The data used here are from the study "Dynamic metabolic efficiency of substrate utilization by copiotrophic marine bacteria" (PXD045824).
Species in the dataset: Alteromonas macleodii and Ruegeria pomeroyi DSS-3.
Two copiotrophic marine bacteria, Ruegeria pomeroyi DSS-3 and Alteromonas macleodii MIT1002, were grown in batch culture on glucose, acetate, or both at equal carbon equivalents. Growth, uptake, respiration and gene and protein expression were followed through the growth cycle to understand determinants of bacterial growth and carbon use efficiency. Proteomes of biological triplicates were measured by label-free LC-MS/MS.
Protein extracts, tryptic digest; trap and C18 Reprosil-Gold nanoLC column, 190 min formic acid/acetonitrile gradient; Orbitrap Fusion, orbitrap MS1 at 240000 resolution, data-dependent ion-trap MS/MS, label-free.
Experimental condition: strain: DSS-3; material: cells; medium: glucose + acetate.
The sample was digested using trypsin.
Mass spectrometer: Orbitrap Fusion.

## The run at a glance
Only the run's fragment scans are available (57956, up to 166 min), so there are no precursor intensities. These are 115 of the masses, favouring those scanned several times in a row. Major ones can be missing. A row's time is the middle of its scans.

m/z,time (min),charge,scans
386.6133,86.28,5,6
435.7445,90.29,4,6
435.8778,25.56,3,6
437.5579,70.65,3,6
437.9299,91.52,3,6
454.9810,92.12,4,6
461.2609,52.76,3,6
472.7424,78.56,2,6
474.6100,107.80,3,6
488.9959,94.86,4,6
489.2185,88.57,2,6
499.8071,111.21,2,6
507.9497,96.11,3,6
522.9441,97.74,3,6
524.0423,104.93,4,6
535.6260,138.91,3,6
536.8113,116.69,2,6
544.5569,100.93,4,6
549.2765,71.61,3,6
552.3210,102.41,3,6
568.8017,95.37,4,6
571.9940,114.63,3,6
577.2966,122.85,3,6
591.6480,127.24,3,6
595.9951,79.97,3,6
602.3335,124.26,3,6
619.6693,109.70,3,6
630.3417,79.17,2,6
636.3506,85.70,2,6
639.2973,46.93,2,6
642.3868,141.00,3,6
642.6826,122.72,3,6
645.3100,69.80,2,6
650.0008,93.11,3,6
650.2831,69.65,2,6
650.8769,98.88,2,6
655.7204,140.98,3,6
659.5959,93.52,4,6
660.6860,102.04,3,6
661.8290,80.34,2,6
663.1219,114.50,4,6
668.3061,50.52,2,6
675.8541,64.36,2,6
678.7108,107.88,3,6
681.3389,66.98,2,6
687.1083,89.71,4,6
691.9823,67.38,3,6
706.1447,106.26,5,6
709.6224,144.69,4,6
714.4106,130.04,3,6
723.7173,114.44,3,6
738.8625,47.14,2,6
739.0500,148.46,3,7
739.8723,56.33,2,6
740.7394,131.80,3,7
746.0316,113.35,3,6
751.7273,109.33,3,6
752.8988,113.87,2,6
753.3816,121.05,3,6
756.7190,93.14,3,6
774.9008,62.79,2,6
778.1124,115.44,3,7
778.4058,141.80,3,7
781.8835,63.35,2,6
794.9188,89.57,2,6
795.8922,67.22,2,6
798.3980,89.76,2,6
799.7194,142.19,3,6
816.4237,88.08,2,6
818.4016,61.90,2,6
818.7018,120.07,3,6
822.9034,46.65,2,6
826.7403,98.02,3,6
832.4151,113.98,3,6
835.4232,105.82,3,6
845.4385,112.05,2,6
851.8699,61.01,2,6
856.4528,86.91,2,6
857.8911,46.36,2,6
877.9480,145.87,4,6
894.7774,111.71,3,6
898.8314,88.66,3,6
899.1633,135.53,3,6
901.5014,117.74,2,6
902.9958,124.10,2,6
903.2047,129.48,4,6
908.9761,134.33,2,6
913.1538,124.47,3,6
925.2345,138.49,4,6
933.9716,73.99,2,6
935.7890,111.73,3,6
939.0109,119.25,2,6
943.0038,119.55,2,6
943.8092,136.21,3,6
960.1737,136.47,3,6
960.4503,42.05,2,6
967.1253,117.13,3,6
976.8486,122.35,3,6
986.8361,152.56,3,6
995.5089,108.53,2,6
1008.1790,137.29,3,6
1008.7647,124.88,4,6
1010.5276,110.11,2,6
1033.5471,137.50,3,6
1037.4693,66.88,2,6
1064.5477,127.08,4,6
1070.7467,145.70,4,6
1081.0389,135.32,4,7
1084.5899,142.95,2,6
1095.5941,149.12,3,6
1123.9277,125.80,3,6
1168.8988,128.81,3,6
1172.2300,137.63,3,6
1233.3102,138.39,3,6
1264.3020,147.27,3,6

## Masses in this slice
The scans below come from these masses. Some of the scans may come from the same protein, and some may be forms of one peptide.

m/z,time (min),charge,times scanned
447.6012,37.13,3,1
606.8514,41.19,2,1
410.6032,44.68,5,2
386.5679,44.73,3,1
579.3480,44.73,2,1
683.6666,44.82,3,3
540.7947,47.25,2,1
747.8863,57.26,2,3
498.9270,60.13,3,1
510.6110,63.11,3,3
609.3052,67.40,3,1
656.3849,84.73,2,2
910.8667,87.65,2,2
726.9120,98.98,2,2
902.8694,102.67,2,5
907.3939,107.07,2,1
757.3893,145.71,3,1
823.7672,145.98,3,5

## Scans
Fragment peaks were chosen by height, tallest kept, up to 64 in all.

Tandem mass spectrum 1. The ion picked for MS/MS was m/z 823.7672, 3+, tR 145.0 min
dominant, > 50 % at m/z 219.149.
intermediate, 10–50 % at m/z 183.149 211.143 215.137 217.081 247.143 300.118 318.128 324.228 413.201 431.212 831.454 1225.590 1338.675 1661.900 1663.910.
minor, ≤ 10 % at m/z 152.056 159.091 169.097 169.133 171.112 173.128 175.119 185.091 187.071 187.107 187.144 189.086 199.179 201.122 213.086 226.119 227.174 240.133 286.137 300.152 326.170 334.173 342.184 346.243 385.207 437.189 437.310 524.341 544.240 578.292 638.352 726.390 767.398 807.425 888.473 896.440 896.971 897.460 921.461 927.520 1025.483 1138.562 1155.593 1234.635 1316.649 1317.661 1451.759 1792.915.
Peak identities:
y3 +KAK: 346.243
y5 +YE: 638.352
y6 +E: 767.398
y7 +E: 896.440
y8 +E: 1025.483
y9 +L: 1138.562
y10 +S: 1225.590
y11 +L: 1338.675
y12 +I: 1451.759
y12²⁺: 726.390
y14 +PL: 1661.900
y14²⁺: 831.454
y15 +M: 1792.915
y15²⁺: 896.971
b2 +FV: 247.143
b3 +S: 334.173
y2-NH3: 201.122
y15-NH3²⁺: 888.473
a2: 219.149
internal VS-H2O: 169.097
internal PL-CO: 183.149
internal VS: 187.107
internal TL-CO: 187.144
internal SE-CO: 189.086
internal LI-CO: 199.179
internal PL: 211.143
internal TL: 215.137
internal SE: 217.081
internal LI: 227.174
internal SET-H2O: 300.118
internal SET: 318.128
internal PLI: 324.228
internal LMP: 342.184
internal SETL: 431.212
internal PLIL: 437.310
internal PLILS: 524.341
Peptide: FVSETLMPLILSLEEEYEKAK (confidence 0.99)

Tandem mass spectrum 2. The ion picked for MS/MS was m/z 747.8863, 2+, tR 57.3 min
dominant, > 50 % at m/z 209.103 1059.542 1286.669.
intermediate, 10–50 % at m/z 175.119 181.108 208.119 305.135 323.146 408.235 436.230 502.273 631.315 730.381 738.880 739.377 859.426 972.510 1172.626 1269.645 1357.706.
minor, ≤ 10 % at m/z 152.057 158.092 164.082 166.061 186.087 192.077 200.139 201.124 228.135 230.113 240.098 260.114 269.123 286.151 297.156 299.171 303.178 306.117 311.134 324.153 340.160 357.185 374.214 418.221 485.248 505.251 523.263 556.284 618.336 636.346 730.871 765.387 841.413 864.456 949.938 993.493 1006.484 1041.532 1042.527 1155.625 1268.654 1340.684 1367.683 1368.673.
Peak identities:
y1 +R: 175.119
y2 +Q: 303.178
y3 +A: 374.214
y4 +Q: 502.273
y5 +E: 631.315
y6 +V: 730.381
y7 +E: 859.426
y8 +L: 972.510
y9 +S: 1059.542
y10 +L: 1172.626
y11 +N: 1286.669
y12 +A: 1357.706
b2 +HA: 209.103
b3 +N: 323.146
b4 +L: 436.230
b5 +S: 523.263
b6 +L: 636.346
b7 +E: 765.387
b8 +V: 864.456
b9 +E: 993.493
y1-NH3: 158.092
y2-NH3: 286.151
y3-NH3: 357.185
y4-NH3: 485.248
y7-H2O: 841.413
y9-H2O: 1041.532
y11-H2O: 1268.654
y11-NH3: 1269.645
y12-NH3: 1340.684
b3-H2O: 305.135
b3-NH3: 306.117
b4-H2O: 418.221
b5-H2O: 505.251
b6-H2O: 618.336
a2: 181.108
a4: 408.235
parent-H2O²⁺: 738.880
parent-NH3²⁺: 739.377
internal AN: 186.087
internal NL-CO: 200.139
internal LS: 201.124
internal NL: 228.135
internal ANL: 299.171
y9-H2O isotope: 1042.527
Peptide: HANLSLEVEQAQR (confidence 0.99)

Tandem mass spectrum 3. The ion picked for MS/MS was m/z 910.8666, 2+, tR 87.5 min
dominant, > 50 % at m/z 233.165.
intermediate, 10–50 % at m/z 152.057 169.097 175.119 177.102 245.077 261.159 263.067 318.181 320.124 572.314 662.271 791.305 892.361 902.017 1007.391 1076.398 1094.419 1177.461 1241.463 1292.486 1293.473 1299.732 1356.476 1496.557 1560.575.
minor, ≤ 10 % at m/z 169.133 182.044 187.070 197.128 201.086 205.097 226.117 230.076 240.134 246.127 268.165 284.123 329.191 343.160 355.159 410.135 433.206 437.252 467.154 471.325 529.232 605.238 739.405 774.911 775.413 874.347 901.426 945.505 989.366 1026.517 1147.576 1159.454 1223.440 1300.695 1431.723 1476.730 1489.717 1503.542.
Peak identities:
y6: 662.271
y7 +E: 791.305
y8 +T: 892.361
y9 +D: 1007.391
y10 +S: 1094.419
y11 +M[+15.9949]: 1241.463
y12 +D: 1356.476
y13 +F: 1503.542
y14 +G: 1560.575
b2 +FL: 261.159
b3 +G: 318.181
b10: 1159.454
y2-H2O: 245.077
y8-H2O: 874.347
y9-H2O: 989.366
y10-H2O: 1076.398
y11-CH4SO: 1177.461
y11-H2O: 1223.440
y12-CH4SO: 1292.486
a2: 233.165
internal GF-CO: 177.102
internal EG: 187.070
internal AE: 201.086
internal GF: 205.097
internal DM[+15.9949]: 263.067
internal GFD: 320.124
internal FDM[+15.9949]: 410.135
internal LGFD: 433.206
Peptide: FLGFDM[+15.9949]SDTEGRDAED (confidence 0.99)

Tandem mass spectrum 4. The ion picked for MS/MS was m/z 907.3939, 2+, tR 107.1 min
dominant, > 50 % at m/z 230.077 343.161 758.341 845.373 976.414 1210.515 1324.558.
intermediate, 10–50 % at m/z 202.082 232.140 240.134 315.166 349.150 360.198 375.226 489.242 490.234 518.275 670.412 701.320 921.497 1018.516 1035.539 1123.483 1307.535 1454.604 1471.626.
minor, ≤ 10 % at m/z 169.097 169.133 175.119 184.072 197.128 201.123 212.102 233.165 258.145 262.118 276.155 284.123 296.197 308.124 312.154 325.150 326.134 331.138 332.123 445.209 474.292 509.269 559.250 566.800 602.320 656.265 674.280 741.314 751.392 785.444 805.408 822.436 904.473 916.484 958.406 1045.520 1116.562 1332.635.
Peak identities:
y1 +R: 175.119
y2 +G: 232.140
y3 +Q: 360.198
y4 +E: 489.242
y6 +PD: 701.320
y7 +G: 758.341
y8 +S: 845.373
y9 +M: 976.414
y10 +F: 1123.483
y12 +NS: 1324.558
y13 +F: 1471.626
b2 +ND: 230.077
b3 +L: 343.161
b4 +F: 490.234
b11: 1210.515
y7-NH3: 741.314
y9-H2O: 958.406
b3-H2O: 325.150
b3-NH3: 326.134
b6-NH3: 674.280
b12-H2O: 1307.535
a2: 202.082
a3: 315.166
internal FN: 262.118
internal FNS-H2O: 331.138
internal FNS: 349.150
Peptide: NDLFNSFMSGPDEQGR (confidence 0.99)

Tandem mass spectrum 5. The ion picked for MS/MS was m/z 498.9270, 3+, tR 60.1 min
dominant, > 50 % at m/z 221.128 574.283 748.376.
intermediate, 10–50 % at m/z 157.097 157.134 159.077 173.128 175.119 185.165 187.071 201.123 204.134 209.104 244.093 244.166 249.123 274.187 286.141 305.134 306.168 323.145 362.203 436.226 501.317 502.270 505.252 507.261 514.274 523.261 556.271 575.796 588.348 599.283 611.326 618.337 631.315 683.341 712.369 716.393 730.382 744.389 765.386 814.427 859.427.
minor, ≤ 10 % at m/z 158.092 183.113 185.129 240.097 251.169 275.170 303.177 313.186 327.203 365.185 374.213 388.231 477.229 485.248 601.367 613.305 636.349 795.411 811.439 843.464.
Same neutral mass as scan 2, at another charge, but 3 min later. Shared peaks include scan 2's b7, y1, y2, y3, y4, y5, y6 and y7.
Peak identities:
y1 +R: 175.119
y2 +Q: 303.177
y3 +A: 374.213
y4 +Q: 502.270
y5 +E: 631.315
y6 +V: 730.382
y7 +E: 859.427
b2 +HA: 209.104
b3 +N: 323.145
b4 +L: 436.226
b5 +S: 523.261
b6 +L: 636.349
b7 +E: 765.386
y1-NH3: 158.092
y4-NH3: 485.248
y5-H2O: 613.305
y6-H2O: 712.369
b3-H2O: 305.134
b5-H2O: 505.252
b6-H2O: 618.337
Peptide: HANLSLEVEQAQR (confidence 0.99)
Probably mixed in: TFC[+57.0215]SLNVR [z=2] - b2 249.123, y2 274.187, y3 388.231, y4 501.317, y5 588.348, y6 748.376

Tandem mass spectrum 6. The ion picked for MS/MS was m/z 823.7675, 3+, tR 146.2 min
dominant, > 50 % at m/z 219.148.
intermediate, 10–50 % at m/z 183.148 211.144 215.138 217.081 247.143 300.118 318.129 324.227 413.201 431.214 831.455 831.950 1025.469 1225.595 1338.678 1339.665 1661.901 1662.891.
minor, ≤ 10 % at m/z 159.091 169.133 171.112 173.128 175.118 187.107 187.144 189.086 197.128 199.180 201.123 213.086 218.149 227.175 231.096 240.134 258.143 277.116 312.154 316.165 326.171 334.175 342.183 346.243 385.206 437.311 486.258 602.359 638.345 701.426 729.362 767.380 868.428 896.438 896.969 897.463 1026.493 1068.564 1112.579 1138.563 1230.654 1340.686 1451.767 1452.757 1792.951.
The same precursor as scan 1. Recurring here: that scan's y9, y10, y11, y12, y14, y14²⁺, y15 and y15²⁺.
Peak identities:
y2 +AK: 218.149
y3 +K: 346.243
y5 +YE: 638.345
y6 +E: 767.380
y7 +E: 896.438
y8 +E: 1025.469
y9 +L: 1138.563
y10 +S: 1225.595
y11 +L: 1338.678
y12 +I: 1451.767
y14 +PL: 1661.901
y14²⁺: 831.455
y15 +M: 1792.951
y15²⁺: 896.969
y18²⁺ +ETL: 1068.564
b2 +FV: 247.143
b3 +S: 334.175
y2-NH3: 201.123
b3-H2O: 316.165
a2: 219.148
internal PL-CO: 183.148
internal VS: 187.107
internal TL-CO: 187.144
internal SE-CO: 189.086
internal TL-H2O: 197.128
internal LI-CO: 199.180
internal PL: 211.144
internal ET-H2O: 213.086
internal TL: 215.138
internal SE: 217.081
internal LI: 227.175
internal ET: 231.096
internal EK-H2O: 240.134
internal EK: 258.143
internal SET-H2O: 300.118
internal SET: 318.129
internal PLI: 324.227
internal LMP: 342.183
internal SETL: 431.214
internal PLIL: 437.311
y14²⁺ isotope: 831.950
y14 isotope: 1662.891
Peptide: FVSETLMPLILSLEEEYEKAK (confidence 0.99)

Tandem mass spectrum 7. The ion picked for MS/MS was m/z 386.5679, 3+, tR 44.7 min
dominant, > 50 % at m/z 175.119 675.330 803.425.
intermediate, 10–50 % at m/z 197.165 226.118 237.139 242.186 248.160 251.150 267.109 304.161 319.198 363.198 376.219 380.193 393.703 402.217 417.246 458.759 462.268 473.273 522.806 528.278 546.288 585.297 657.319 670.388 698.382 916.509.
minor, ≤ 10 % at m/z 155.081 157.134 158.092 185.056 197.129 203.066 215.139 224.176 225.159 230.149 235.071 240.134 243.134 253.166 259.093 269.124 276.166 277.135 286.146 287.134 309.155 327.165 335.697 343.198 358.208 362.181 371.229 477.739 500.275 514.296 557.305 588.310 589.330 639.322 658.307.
Peak identities:
y1 +R: 175.119
y2 +E: 304.161
y3 +I: 417.246
y4 +E: 546.288
y5 +E: 675.330
y6 +K: 803.425
y6²⁺: 402.217
y7 +L: 916.509
y7²⁺: 458.759
y8²⁺ +K: 522.806
b2 +LK: 242.186
b6²⁺: 371.229
y1-NH3: 158.092
y2-NH3: 287.134
y4-H2O: 528.278
y5-H2O: 657.319
y5-NH3: 658.307
y6-NH3²⁺: 393.703
y8-NH3²⁺: 514.296
b2-H2O: 224.176
b2-NH3: 225.159
internal EI-CO: 215.139
internal EI: 243.134
internal EE: 259.093
internal LKEE: 500.275
Peptide: LKLKEEIER (confidence 0.99)
Probably mixed in: LREEGLVSTR [z=3] - y2 276.166, y3 363.198, y4 462.268, b5 585.297, b6 698.382

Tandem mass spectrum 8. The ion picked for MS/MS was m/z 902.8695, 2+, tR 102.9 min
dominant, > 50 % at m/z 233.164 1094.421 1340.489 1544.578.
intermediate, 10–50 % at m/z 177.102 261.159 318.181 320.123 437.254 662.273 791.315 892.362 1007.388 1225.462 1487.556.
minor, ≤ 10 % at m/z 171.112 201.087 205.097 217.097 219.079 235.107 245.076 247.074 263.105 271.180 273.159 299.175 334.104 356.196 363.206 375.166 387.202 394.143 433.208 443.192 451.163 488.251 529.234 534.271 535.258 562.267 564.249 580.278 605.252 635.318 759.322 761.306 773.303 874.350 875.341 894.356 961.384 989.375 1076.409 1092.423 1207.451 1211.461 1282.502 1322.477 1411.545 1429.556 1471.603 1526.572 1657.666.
Against scan 3, this peptide measures about 15.99 Da lighter. The peaks in common include scan 3's b2, b3, y6, y7, y8, y9 and y10. Shifted by that mass: scan 3's y11 to 1225.462, y12 to 1340.489, y13 to 1487.556, y14 to 1544.578.
Peak identities:
y5: 605.252
y6 +G: 662.273
y7 +E: 791.315
y8 +T: 892.362
y9 +D: 1007.388
y10 +S: 1094.421
y11 +M: 1225.462
y12 +D: 1340.489
y13 +F: 1487.556
y14 +G: 1544.578
y15 +L: 1657.666
b2 +FL: 261.159
b3 +G: 318.181
b5 +FD: 580.278
b13: 1471.603
y2-H2O: 245.076
y7-H2O: 773.303
y8-H2O: 874.350
y8-NH3: 875.341
y9-H2O: 989.375
y10-H2O: 1076.409
y11-H2O: 1207.451
y12-H2O: 1322.477
y14-H2O: 1526.572
b5-H2O: 562.267
a2: 233.164
parent-NH3²⁺: 894.356
internal LG: 171.112
internal GF-CO: 177.102
internal AE: 201.087
internal GF: 205.097
internal MS: 219.079
internal DM: 247.074
internal GFD: 320.123
internal DMS: 334.104
internal FDM: 394.143
internal LGFD: 433.208
internal GFDM: 451.163
Peptide: FLGFDMSDTEGRDAED (confidence 0.99)

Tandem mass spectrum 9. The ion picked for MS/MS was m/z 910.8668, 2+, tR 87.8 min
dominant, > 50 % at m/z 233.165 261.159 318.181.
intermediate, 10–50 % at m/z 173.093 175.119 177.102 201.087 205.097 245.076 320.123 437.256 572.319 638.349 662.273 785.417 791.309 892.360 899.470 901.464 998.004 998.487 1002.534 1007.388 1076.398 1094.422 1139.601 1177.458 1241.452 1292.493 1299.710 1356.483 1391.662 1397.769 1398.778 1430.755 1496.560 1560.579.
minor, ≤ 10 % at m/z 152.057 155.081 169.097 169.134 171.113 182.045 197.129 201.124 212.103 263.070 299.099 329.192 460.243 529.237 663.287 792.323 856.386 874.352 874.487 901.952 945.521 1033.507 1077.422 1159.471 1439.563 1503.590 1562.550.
The same precursor as scan 3 and at about the same time. Shared peaks include scan 3's y6, y7, y8, y9, y10, y11, y12 and y14.
Peak identities:
y6: 662.273
y7 +E: 791.309
y8 +T: 892.360
y9 +D: 1007.388
y10 +S: 1094.422
y11 +M[+15.9949]: 1241.452
y12 +D: 1356.483
y14 +GF: 1560.579
b2 +FL: 261.159
b3 +G: 318.181
b10: 1159.471
y2-H2O: 245.076
y8-H2O: 874.352
y10-H2O: 1076.398
y11-CH4SO: 1177.458
y12-CH4SO: 1292.493
a2: 233.165
internal LG: 171.113
internal AE-CO: 173.093
internal GF-CO: 177.102
internal AE: 201.087
internal GF: 205.097
internal DM[+15.9949]: 263.070
internal GFD: 320.123
Peptide: FLGFDM[+15.9949]SDTEGRDAED (confidence 0.99)

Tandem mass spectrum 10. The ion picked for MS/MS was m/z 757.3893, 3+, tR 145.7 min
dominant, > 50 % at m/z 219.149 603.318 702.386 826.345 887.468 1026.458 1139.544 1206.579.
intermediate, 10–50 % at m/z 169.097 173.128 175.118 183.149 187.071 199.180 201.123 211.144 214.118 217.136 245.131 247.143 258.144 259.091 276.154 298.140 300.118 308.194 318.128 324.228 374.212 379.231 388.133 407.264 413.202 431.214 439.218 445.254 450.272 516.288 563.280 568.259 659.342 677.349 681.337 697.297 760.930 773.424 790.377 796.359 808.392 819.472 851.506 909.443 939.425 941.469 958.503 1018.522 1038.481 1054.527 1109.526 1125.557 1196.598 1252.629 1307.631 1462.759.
Against scan 1, this peptide measures about 199.13 Da lighter. Recurring here: that scan's b2. Moved by the same mass: that scan's y5 to 439.218 (y3 here), y6 to 568.259 (y4 here), y7 to 697.297 (y5 here), y8 to 826.345 (y6 here), y9 to 939.425 (y7 here).
Peak identities:
y2 +EK: 276.154
y3 +Y: 439.218
y4 +E: 568.259
y5 +E: 697.297
y6 +E: 826.345
y7 +L: 939.425
y8 +S: 1026.458
y9 +L: 1139.544
y10 +I: 1252.629
y12 +PL: 1462.759
b2 +FV: 247.143
b6: 677.349
b7 +M: 808.392
b9 +PL: 1018.522
y2-H2O: 258.144
b6-H2O: 659.342
b7-H2O: 790.377
a2: 219.149
internal SET-H2O: 300.118
internal SET: 318.128
internal PLI: 324.228
internal EEE: 388.133
internal SETL: 431.214
Peptide: FVSETLMPLILSLEEEYEK (confidence 0.99)
Probably mixed in: MIISPPLVITPAEIDEMFVR [z=3] - y1 175.118, b2 245.131, y5 681.337, y6 796.359, b8 851.506, y7 909.443, y9 1109.526, y10 1206.579, y11 1307.631

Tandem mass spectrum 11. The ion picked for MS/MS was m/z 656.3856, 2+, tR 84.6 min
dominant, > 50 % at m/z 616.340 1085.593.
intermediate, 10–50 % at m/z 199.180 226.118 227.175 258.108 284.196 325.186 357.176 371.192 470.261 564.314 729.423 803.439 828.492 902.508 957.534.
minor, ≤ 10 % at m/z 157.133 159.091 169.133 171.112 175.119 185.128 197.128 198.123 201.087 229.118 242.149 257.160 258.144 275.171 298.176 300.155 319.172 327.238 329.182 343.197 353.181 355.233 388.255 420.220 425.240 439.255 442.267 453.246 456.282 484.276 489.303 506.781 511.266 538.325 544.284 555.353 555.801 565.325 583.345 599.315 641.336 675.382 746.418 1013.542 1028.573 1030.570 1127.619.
Peak identities:
y1 +R: 175.119
y3 +SG: 319.172
y4 +T: 420.220
y6 +PV: 616.340
y7 +I: 729.423
y8 +V: 828.492
y9 +E: 957.534
y10 +A: 1028.573
y11 +G: 1085.593
b2 +LL: 227.175
b3 +G: 284.196
b4 +A: 355.233
b5 +E: 484.276
b6 +V: 583.345
y6-NH3: 599.315
y9-H2O²⁺: 470.261
a2: 199.180
a4: 327.238
a5: 456.282
a6: 555.353
internal PV-CO: 169.133
internal LG: 171.112
internal PV: 197.128
internal AE: 201.087
internal EV: 229.118
internal LGA: 242.149
internal GAE: 258.108
internal PVT: 298.176
internal AEV: 300.155
internal GAEV: 357.176
internal LGAE: 371.192
internal EVIP: 439.255
Peptide: LLGAEVIPVTSGR (confidence 0.99)

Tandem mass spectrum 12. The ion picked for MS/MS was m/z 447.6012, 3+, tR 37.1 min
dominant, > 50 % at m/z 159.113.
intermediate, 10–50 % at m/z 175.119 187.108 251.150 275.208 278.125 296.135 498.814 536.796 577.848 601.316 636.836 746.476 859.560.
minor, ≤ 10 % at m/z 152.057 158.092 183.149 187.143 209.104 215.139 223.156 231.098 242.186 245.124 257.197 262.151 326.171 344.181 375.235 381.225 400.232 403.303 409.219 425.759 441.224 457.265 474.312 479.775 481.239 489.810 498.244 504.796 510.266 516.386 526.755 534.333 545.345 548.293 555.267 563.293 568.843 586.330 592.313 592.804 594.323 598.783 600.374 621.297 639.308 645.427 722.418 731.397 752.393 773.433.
Peak identities:
y2 +KK: 275.208
y3 +K: 403.303
y4 +L: 516.386
y5 +E: 645.427
y6 +T: 746.476
y7 +L: 859.560
y8²⁺ +H: 498.814
y9²⁺ +A: 534.333
y10²⁺ +S: 577.848
b2 +SV: 187.108
y2-H2O: 257.197
y8-H2O²⁺: 489.810
y10-H2O²⁺: 568.843
a2: 159.113
internal LT-CO: 187.143
internal AH: 209.104
internal LT: 215.139
internal HL-CO: 223.156
internal TE: 231.098
internal LK: 242.186
internal HL: 251.150
internal SAH-H2O: 278.125
internal SAH: 296.135
internal LTE-H2O: 326.171
internal LTE: 344.181
internal SAHL: 409.219
internal LTEL: 457.265
internal HLTE: 481.239
Peptide: SVSAHLTELKKK (confidence 0.99)

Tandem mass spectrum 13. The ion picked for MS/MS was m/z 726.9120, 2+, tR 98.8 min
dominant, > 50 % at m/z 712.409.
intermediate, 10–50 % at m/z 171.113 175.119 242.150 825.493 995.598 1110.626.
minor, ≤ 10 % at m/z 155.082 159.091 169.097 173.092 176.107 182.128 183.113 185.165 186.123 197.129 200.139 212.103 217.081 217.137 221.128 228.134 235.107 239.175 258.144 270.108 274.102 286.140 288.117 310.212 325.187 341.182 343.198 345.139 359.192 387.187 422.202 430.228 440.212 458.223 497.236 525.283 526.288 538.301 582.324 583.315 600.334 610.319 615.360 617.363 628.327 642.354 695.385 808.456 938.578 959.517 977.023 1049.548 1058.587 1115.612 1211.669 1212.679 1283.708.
Peak identities:
y1 +R: 175.119
y6: 615.360
y7 +P: 712.409
y8 +L: 825.493
y9 +I: 938.578
y10 +G: 995.598
y11 +D: 1110.626
y12 +T: 1211.669
b2 +GL: 171.113
b3 +A: 242.150
b4 +T: 343.198
b5 +D: 458.223
b7 +GI: 628.327
y7-NH3: 695.385
b4-H2O: 325.187
b5-H2O: 440.212
b6-H2O: 497.236
b7-H2O: 610.319
a5: 430.228
a7: 600.334
internal PG: 155.082
internal AT: 173.092
internal LN-CO: 200.139
internal PGG: 212.103
internal TD: 217.081
internal LN: 228.134
internal ATD-H2O: 270.108
internal TDG: 274.102
internal DGI: 286.140
internal ATD: 288.117
internal ATDG: 345.139
internal TDGI: 387.187
internal PGGLNV: 538.301
y12 isotope: 1212.679
Peptide: GLATDGILPGGLNVR (confidence 0.99)

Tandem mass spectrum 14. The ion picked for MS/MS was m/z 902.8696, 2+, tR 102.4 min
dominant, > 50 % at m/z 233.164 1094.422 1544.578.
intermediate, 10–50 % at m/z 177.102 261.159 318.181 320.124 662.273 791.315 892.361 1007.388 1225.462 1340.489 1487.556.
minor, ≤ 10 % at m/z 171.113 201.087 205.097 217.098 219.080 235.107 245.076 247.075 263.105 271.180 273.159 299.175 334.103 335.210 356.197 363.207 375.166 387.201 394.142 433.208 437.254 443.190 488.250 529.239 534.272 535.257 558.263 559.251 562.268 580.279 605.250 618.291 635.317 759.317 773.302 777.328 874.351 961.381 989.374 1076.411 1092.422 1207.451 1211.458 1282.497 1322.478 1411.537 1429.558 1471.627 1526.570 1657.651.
The same precursor as scan 8. Recurring here: that scan's y8, y9, y10, y11, y12, y13, y14 and y15.
Peak identities:
y5: 605.250
y6 +G: 662.273
y7 +E: 791.315
y8 +T: 892.361
y9 +D: 1007.388
y10 +S: 1094.422
y11 +M: 1225.462
y12 +D: 1340.489
y13 +F: 1487.556
y14 +G: 1544.578
y15 +L: 1657.651
b2 +FL: 261.159
b3 +G: 318.181
b5 +FD: 580.279
y2-H2O: 245.076
y7-H2O: 773.302
y8-H2O: 874.351
y9-H2O: 989.374
y10-H2O: 1076.411
y11-H2O: 1207.451
y12-H2O: 1322.478
y14-H2O: 1526.570
b5-H2O: 562.268
a2: 233.164
internal LG: 171.113
internal GF-CO: 177.102
internal AE: 201.087
internal GF: 205.097
internal MS: 219.080
internal DM: 247.075
internal GFD: 320.124
internal DMS: 334.103
internal FDM: 394.142
internal LGFD: 433.208
Peptide: FLGFDMSDTEGRDAED (confidence 0.99)

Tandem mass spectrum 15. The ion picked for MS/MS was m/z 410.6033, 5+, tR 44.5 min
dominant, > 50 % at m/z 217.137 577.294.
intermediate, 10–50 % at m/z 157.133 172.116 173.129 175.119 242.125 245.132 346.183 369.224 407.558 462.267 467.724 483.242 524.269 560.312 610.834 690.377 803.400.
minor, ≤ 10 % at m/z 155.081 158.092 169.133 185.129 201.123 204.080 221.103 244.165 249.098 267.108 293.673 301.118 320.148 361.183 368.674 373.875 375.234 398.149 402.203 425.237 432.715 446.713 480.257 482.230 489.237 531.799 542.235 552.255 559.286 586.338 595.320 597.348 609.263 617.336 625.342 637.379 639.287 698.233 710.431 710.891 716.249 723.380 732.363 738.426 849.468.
Peak identities:
y1 +R: 175.119
y3 +GN: 346.183
y4 +H: 483.242
y4²⁺: 242.125
y8: 849.468
y8²⁺: 425.237
y10²⁺ +GR: 531.799
y11²⁺ +G: 560.312
y11³⁺: 373.875
y12²⁺ +T: 610.834
y12³⁺: 407.558
y14²⁺ +SL: 710.891
b3 +MEH: 398.149
b6 +C[+57.0215]AS: 716.249
y1-NH3: 158.092
b6-H2O: 698.233
Peptide: MEHC[+57.0215]ASLTGGRPGVLHGNR (confidence 0.99)
Probably mixed in: MIDSSIR [z=2] - b2 245.132, y3 375.234, y4 462.267, y5 577.294, y6 690.377

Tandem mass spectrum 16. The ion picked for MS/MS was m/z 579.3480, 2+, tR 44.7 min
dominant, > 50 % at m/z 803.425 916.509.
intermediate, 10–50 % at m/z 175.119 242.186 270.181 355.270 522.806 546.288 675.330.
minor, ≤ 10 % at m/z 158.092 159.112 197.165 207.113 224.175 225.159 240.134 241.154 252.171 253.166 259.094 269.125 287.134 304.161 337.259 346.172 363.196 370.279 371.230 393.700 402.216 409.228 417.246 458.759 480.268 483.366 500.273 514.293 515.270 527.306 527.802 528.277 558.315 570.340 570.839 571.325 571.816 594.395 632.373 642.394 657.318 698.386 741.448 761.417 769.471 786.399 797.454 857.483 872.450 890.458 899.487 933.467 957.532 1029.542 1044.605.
Same neutral mass as scan 7, in a different charge state and at about the same time. Recurring here: scan 7's y3, y4, y5, y6, y6²⁺, y7, y7²⁺ and y8²⁺.
Peak identities:
y1 +R: 175.119
y2 +E: 304.161
y3 +I: 417.246
y4 +E: 546.288
y5 +E: 675.330
y6 +K: 803.425
y6²⁺: 402.216
y7 +L: 916.509
y7²⁺: 458.759
y8 +K: 1044.605
y8²⁺: 522.806
b2 +LK: 242.186
b3 +L: 355.270
b4 +K: 483.366
b6 +EE: 741.448
b6²⁺: 371.230
y1-NH3: 158.092
y2-NH3: 287.134
y4-H2O: 528.277
y5-H2O: 657.318
y6-NH3: 786.399
y6-NH3²⁺: 393.700
y7-NH3: 899.487
y8-NH3²⁺: 514.293
b2-H2O: 224.175
b2-NH3: 225.159
b3-H2O: 337.259
b5-H2O: 594.395
parent-H2O²⁺: 570.340
parent-NH3²⁺: 570.839
internal EE: 259.094
internal KLK: 370.279
internal LKEE: 500.273
Peptide: LKLKEEIER (confidence 0.99)
Probably mixed in: LREEGLVSTR [z=2] - y3 363.196, y6 632.373, b6 698.386, y7 761.417, b7 797.454, y8 890.458

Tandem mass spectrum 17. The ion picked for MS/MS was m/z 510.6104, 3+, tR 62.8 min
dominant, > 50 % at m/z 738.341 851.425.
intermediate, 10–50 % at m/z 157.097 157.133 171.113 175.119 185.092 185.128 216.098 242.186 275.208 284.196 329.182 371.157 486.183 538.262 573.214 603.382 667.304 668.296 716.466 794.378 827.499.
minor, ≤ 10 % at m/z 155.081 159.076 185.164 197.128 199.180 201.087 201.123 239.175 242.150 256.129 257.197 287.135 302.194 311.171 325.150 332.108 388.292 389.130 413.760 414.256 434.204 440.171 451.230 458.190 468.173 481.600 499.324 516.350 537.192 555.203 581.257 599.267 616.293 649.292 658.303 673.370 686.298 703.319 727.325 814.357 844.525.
Peak identities:
y2 +KK: 275.208
y3 +L: 388.292
y4 +Q: 516.350
y5 +S: 603.382
y5²⁺: 302.194
y6 +I: 716.466
y7 +Q: 844.525
y12²⁺: 673.370
y13³⁺ +P: 481.600
b2 +SP: 185.092
b5 +GTD: 458.190
b6 +D: 573.214
b7 +L: 686.298
b8 +Q: 814.357
y2-H2O: 257.197
y4-NH3: 499.324
y7-NH3: 827.499
y7-H2O²⁺: 413.760
y7-NH3²⁺: 414.256
b4-H2O: 325.150
b6-H2O: 555.203
a2: 157.097
a7: 658.303
internal PGT: 256.129
internal QIS-H2O: 311.171
internal QIS: 329.182
internal TDD: 332.108
internal PGTD: 371.157
internal GTDD: 389.130
internal PGTDD: 486.183
internal PGTDDL: 599.267
Peptide: SPGTDDLQISQLKK (confidence 0.99)

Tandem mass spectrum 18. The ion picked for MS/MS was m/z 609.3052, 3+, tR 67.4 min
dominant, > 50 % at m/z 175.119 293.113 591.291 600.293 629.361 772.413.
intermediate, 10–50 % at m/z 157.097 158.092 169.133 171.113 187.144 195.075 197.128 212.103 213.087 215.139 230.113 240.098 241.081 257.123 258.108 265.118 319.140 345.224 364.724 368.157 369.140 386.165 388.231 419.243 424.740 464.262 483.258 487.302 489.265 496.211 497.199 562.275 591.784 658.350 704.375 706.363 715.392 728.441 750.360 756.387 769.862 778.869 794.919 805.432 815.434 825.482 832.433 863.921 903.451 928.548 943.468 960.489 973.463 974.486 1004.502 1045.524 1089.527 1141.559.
Peak identities:
y1 +R: 175.119
y4 +AAA: 388.231
y5 +V: 487.302
y7 +PM: 715.392
y8 +G: 772.413
y9 +M: 903.451
y10 +T: 1004.502
y11 +H: 1141.559
y15²⁺: 750.360
y16²⁺ +G: 778.869
y18²⁺ +GI: 863.921
b2 +VG: 157.097
y1-NH3: 158.092
y11-H2O²⁺: 562.275
y16-H2O²⁺: 769.862
Peptide: VGIGPSSSHTMGPMVAAAR (confidence 0.99)
Probably mixed in: QEQQIGDLMR [z=2] - b2 258.108, b3 386.165, y3 419.243, y5 591.291, y6 704.375, y7 832.433, y8 960.489

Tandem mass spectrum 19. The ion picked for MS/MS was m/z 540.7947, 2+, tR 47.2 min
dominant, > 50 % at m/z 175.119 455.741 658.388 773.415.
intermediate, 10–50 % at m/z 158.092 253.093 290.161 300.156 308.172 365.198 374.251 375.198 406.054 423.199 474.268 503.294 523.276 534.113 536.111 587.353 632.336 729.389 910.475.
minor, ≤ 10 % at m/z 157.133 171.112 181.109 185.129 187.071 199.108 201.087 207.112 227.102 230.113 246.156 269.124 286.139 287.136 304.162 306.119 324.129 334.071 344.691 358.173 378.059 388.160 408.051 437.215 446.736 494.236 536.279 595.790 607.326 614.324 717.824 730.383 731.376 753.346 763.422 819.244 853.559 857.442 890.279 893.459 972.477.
Peak identities:
y1 +R: 175.119
y2 +E: 304.162
y3 +A: 375.198
y4 +V: 474.268
y5 +L: 587.353
y6 +A: 658.388
y7 +D: 773.415
y8 +H: 910.475
y8²⁺: 455.741
b2 +GI: 171.112
b3 +H: 308.172
b4 +D: 423.199
b5 +A: 494.236
b6 +L: 607.326
y1-NH3: 158.092
y2-NH3: 287.136
y3-NH3: 358.173
y8-H2O²⁺: 446.736
b3-H2O: 290.161
b7-H2O²⁺: 344.691
internal AL-CO: 157.133
internal AL: 185.129
internal DA: 187.071
internal AE: 201.087
internal HD: 253.093
internal DAL: 300.156
internal HDA: 324.129
internal IHDA: 437.215
Peptide: GIHDALVAER (confidence 0.99)

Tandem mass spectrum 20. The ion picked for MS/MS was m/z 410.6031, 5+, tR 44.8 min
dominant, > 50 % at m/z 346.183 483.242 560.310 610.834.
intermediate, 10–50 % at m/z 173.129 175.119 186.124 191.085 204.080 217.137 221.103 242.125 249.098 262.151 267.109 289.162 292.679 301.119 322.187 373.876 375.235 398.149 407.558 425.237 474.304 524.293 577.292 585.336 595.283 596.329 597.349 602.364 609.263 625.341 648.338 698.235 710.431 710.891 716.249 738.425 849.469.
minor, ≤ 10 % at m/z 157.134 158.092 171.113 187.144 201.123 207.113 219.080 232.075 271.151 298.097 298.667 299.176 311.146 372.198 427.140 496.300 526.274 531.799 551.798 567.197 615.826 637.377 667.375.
Same precursor as scan 15 and at about the same time. The peaks in common include that scan's y8, y8²⁺, y10²⁺, y11²⁺, y11³⁺, y12²⁺, y12³⁺ and y14²⁺.
Peak identities:
y1 +R: 175.119
y2 +N: 289.162
y3 +G: 346.183
y4 +H: 483.242
y4²⁺: 242.125
y5 +L: 596.329
y5²⁺: 298.667
y8 +PGV: 849.469
y8²⁺: 425.237
y10²⁺ +GR: 531.799
y11²⁺ +G: 560.310
y11³⁺: 373.876
y12²⁺ +T: 610.834
y12³⁺: 407.558
y13²⁺ +L: 667.375
y14²⁺ +S: 710.891
b3 +MEH: 398.149
b6 +C[+57.0215]AS: 716.249
y1-NH3: 158.092
y2-H2O: 271.151
y11-NH3²⁺: 551.798
b6-H2O: 698.235
internal SL-CO: 173.129
internal SL: 201.123
internal C[+57.0215]A-CO: 204.080
internal C[+57.0215]A: 232.075
internal EH-H2O: 249.098
internal EH: 267.109
internal HC[+57.0215]: 298.097
internal TGGR: 372.198
internal EHC[+57.0215]: 427.140
Peptide: MEHC[+57.0215]ASLTGGRPGVLHGNR (confidence 0.99)

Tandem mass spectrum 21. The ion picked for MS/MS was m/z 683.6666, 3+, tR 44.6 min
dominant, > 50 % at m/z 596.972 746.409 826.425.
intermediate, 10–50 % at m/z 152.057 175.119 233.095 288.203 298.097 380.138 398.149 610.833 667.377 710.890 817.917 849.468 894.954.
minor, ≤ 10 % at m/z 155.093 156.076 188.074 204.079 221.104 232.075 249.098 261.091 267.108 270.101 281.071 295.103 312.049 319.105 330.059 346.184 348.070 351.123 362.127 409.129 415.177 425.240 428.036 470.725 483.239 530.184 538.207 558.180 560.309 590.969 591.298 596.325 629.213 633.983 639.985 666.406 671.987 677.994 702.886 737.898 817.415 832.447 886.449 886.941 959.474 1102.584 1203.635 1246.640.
Same neutral mass as scan 20, in a different charge state and at about the same time. The peaks in common include scan 20's y4, y5, y8, y8²⁺, y11²⁺, y12²⁺, y13²⁺ and y14²⁺.
Peak identities:
y1 +R: 175.119
y3 +GN: 346.184
y4 +H: 483.239
y5 +L: 596.325
y8 +PGV: 849.468
y8²⁺: 425.240
y11²⁺ +GGR: 560.309
y12²⁺ +T: 610.833
y13²⁺ +L: 667.377
y14²⁺ +S: 710.890
y15²⁺ +A: 746.409
y16²⁺ +C[+57.0215]: 826.425
y17²⁺ +H: 894.954
y17³⁺: 596.972
y18²⁺ +E: 959.474
y18³⁺: 639.985
b2 +ME: 261.091
b3 +H: 398.149
b4 +C[+57.0215]: 558.180
b5 +A: 629.213
y8-NH3: 832.447
y11-NH3: 1102.584
y12-NH3: 1203.635
y15-NH3²⁺: 737.898
y16-H2O²⁺: 817.415
y16-NH3²⁺: 817.917
y17-NH3²⁺: 886.449
b3-H2O: 380.138
a2: 233.095
a4: 530.184
parent-NH3³⁺: 677.994
internal C[+57.0215]A-CO: 204.079
internal C[+57.0215]A: 232.075
internal EH-H2O: 249.098
internal EH: 267.108
internal HC[+57.0215]-CO: 270.101
internal HC[+57.0215]: 298.097
internal C[+57.0215]AS: 319.105
Peptide: MEHC[+57.0215]ASLTGGRPGVLHGNR (confidence 0.99)

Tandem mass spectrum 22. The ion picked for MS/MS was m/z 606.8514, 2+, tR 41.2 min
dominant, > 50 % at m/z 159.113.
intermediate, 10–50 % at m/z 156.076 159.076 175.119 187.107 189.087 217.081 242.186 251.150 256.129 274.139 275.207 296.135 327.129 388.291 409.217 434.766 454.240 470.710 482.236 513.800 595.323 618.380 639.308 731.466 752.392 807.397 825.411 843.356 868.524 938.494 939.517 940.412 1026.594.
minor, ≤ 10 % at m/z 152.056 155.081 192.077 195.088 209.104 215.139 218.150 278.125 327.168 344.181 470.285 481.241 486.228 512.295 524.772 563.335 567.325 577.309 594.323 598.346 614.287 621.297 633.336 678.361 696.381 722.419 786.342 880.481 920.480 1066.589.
Against scan 12, the neutral mass is about 128.09 Da lighter. The peaks in common include scan 12's b2 and y2. Shifted by that mass, divided by the ion's charge: that scan's y4 to 388.291 (y3 here), y6 to 618.380 (y5 here), y7 to 731.466 (y6 here), y8²⁺ to 434.766 (y7²⁺ here), y9²⁺ to 470.285 (y8²⁺ here).
Peak identities:
y2 +KK: 275.207
y3 +L: 388.291
y5 +TE: 618.380
y6 +L: 731.466
y7 +H: 868.524
y7²⁺: 434.766
y8²⁺ +A: 470.285
y9 +S: 1026.594
y9²⁺: 513.800
y10²⁺ +V: 563.335
b2 +SV: 187.107
b3 +S: 274.139
b5 +AH: 482.236
b6 +L: 595.323
b8 +TE: 825.411
b9 +L: 938.494
b10 +K: 1066.589
b3-H2O: 256.129
b4-H2O: 327.168
b6-H2O: 577.309
b7-H2O: 678.361
b8-H2O: 807.397
b9-H2O: 920.480
a2: 159.113
a5: 454.240
a6: 567.325
internal AH: 209.104
internal LT: 215.139
internal LK: 242.186
internal HL: 251.150
internal SAH-H2O: 278.125
internal SAH: 296.135
internal LTE: 344.181
internal SAHL: 409.217
internal HLTE: 481.241
Peptide: SVSAHLTELKK (confidence 0.99)
Probably mixed in: SALPGGDGASATAH [z=2] - y1 156.076, b2 159.076, y5 486.228, y7 614.287, y9 786.342, y10 843.356, y11 940.412

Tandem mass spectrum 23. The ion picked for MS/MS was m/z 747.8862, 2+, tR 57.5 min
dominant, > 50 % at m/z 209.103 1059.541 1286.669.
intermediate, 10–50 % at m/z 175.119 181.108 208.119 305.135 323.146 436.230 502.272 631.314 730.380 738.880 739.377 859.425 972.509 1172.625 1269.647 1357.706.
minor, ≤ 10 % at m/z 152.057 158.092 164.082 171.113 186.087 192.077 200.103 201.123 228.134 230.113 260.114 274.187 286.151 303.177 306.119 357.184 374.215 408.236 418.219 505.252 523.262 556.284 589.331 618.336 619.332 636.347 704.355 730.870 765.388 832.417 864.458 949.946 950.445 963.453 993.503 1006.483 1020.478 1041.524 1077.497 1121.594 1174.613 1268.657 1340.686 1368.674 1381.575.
Same precursor as scan 2 and at about the same time. Shared peaks include scan 2's y5, y6, y7, y8, y9, y10, y11 and y12.
Peak identities:
y1 +R: 175.119
y2 +Q: 303.177
y3 +A: 374.215
y4 +Q: 502.272
y5 +E: 631.314
y6 +V: 730.380
y7 +E: 859.425
y8 +L: 972.509
y9 +S: 1059.541
y10 +L: 1172.625
y11 +N: 1286.669
y12 +A: 1357.706
b2 +HA: 209.103
b3 +N: 323.146
b4 +L: 436.230
b5 +S: 523.262
b6 +L: 636.347
b7 +E: 765.388
b8 +V: 864.458
b9 +E: 993.503
y1-NH3: 158.092
y2-NH3: 286.151
y3-NH3: 357.184
y9-H2O: 1041.524
y11-H2O: 1268.657
y11-NH3: 1269.647
y12-NH3: 1340.686
b3-H2O: 305.135
b3-NH3: 306.119
b4-H2O: 418.219
b5-H2O: 505.252
b6-H2O: 618.336
a2: 181.108
a4: 408.236
parent-H2O²⁺: 738.880
parent-NH3²⁺: 739.377
internal AN: 186.087
internal QA: 200.103
internal LS: 201.123
internal NL: 228.134
Peptide: HANLSLEVEQAQR (confidence 0.99)

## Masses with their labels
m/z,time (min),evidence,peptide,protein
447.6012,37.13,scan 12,SVSAHLTELKKK,DUF465 domain-containing protein (Q5LXB2)
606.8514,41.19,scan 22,SVSAHLTELKK,DUF465 domain-containing protein (Q5LXB2)
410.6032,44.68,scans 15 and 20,MEHC[+57.0215]ASLTGGRPGVLHGNR,trpB
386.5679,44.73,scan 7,LKLKEEIER,DUF465 domain-containing protein (Q5LXB2)
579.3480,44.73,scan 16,LKLKEEIER,DUF465 domain-containing protein (Q5LXB2)
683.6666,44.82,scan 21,MEHC[+57.0215]ASLTGGRPGVLHGNR,trpB
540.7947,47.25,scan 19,GIHDALVAER,sdaA
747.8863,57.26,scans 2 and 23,HANLSLEVEQAQR,DUF465 domain-containing protein (Q5LXB2)
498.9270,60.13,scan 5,HANLSLEVEQAQR,DUF465 domain-containing protein (Q5LXB2)
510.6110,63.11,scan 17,SPGTDDLQISQLKK,DUF465 domain-containing protein (Q5LXB2)
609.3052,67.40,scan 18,VGIGPSSSHTMGPMVAAAR,sdaA
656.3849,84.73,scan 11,LLGAEVIPVTSGR,trpB
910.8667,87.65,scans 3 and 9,FLGFDM[+15.9949]SDTEGRDAED,trpB
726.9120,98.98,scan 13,GLATDGILPGGLNVR,sdaA
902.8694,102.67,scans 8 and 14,FLGFDMSDTEGRDAED,trpB
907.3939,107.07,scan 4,NDLFNSFMSGPDEQGR,trpB
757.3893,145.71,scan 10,FVSETLMPLILSLEEEYEK,trpB
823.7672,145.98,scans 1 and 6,FVSETLMPLILSLEEEYEKAK,trpB

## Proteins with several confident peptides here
- Scans 1, 3, 4, 6, 8, 9, 10, 11, 14, 15, 20 and 21: 6 peptides of Tryptophan synthase beta chain (trpB, Q5LV94). These scans cover residues 3-18, 26-46, 162-174, 277-295 and 401-416 of its 416 residues.
- Scans 2, 5, 7, 12, 16, 17, 22 and 23: 5 peptides of DUF465 domain-containing protein (SPO0322, Q5LXB2). These scans cover residues 2-40 and 43-51 of its 54 residues.
- Scans 13, 18 and 19: 3 peptides of L-serine dehydratase (sdaA, Q5LTT9). These scans cover residues 11-29, 225-239 and 244-253 of its 457 residues.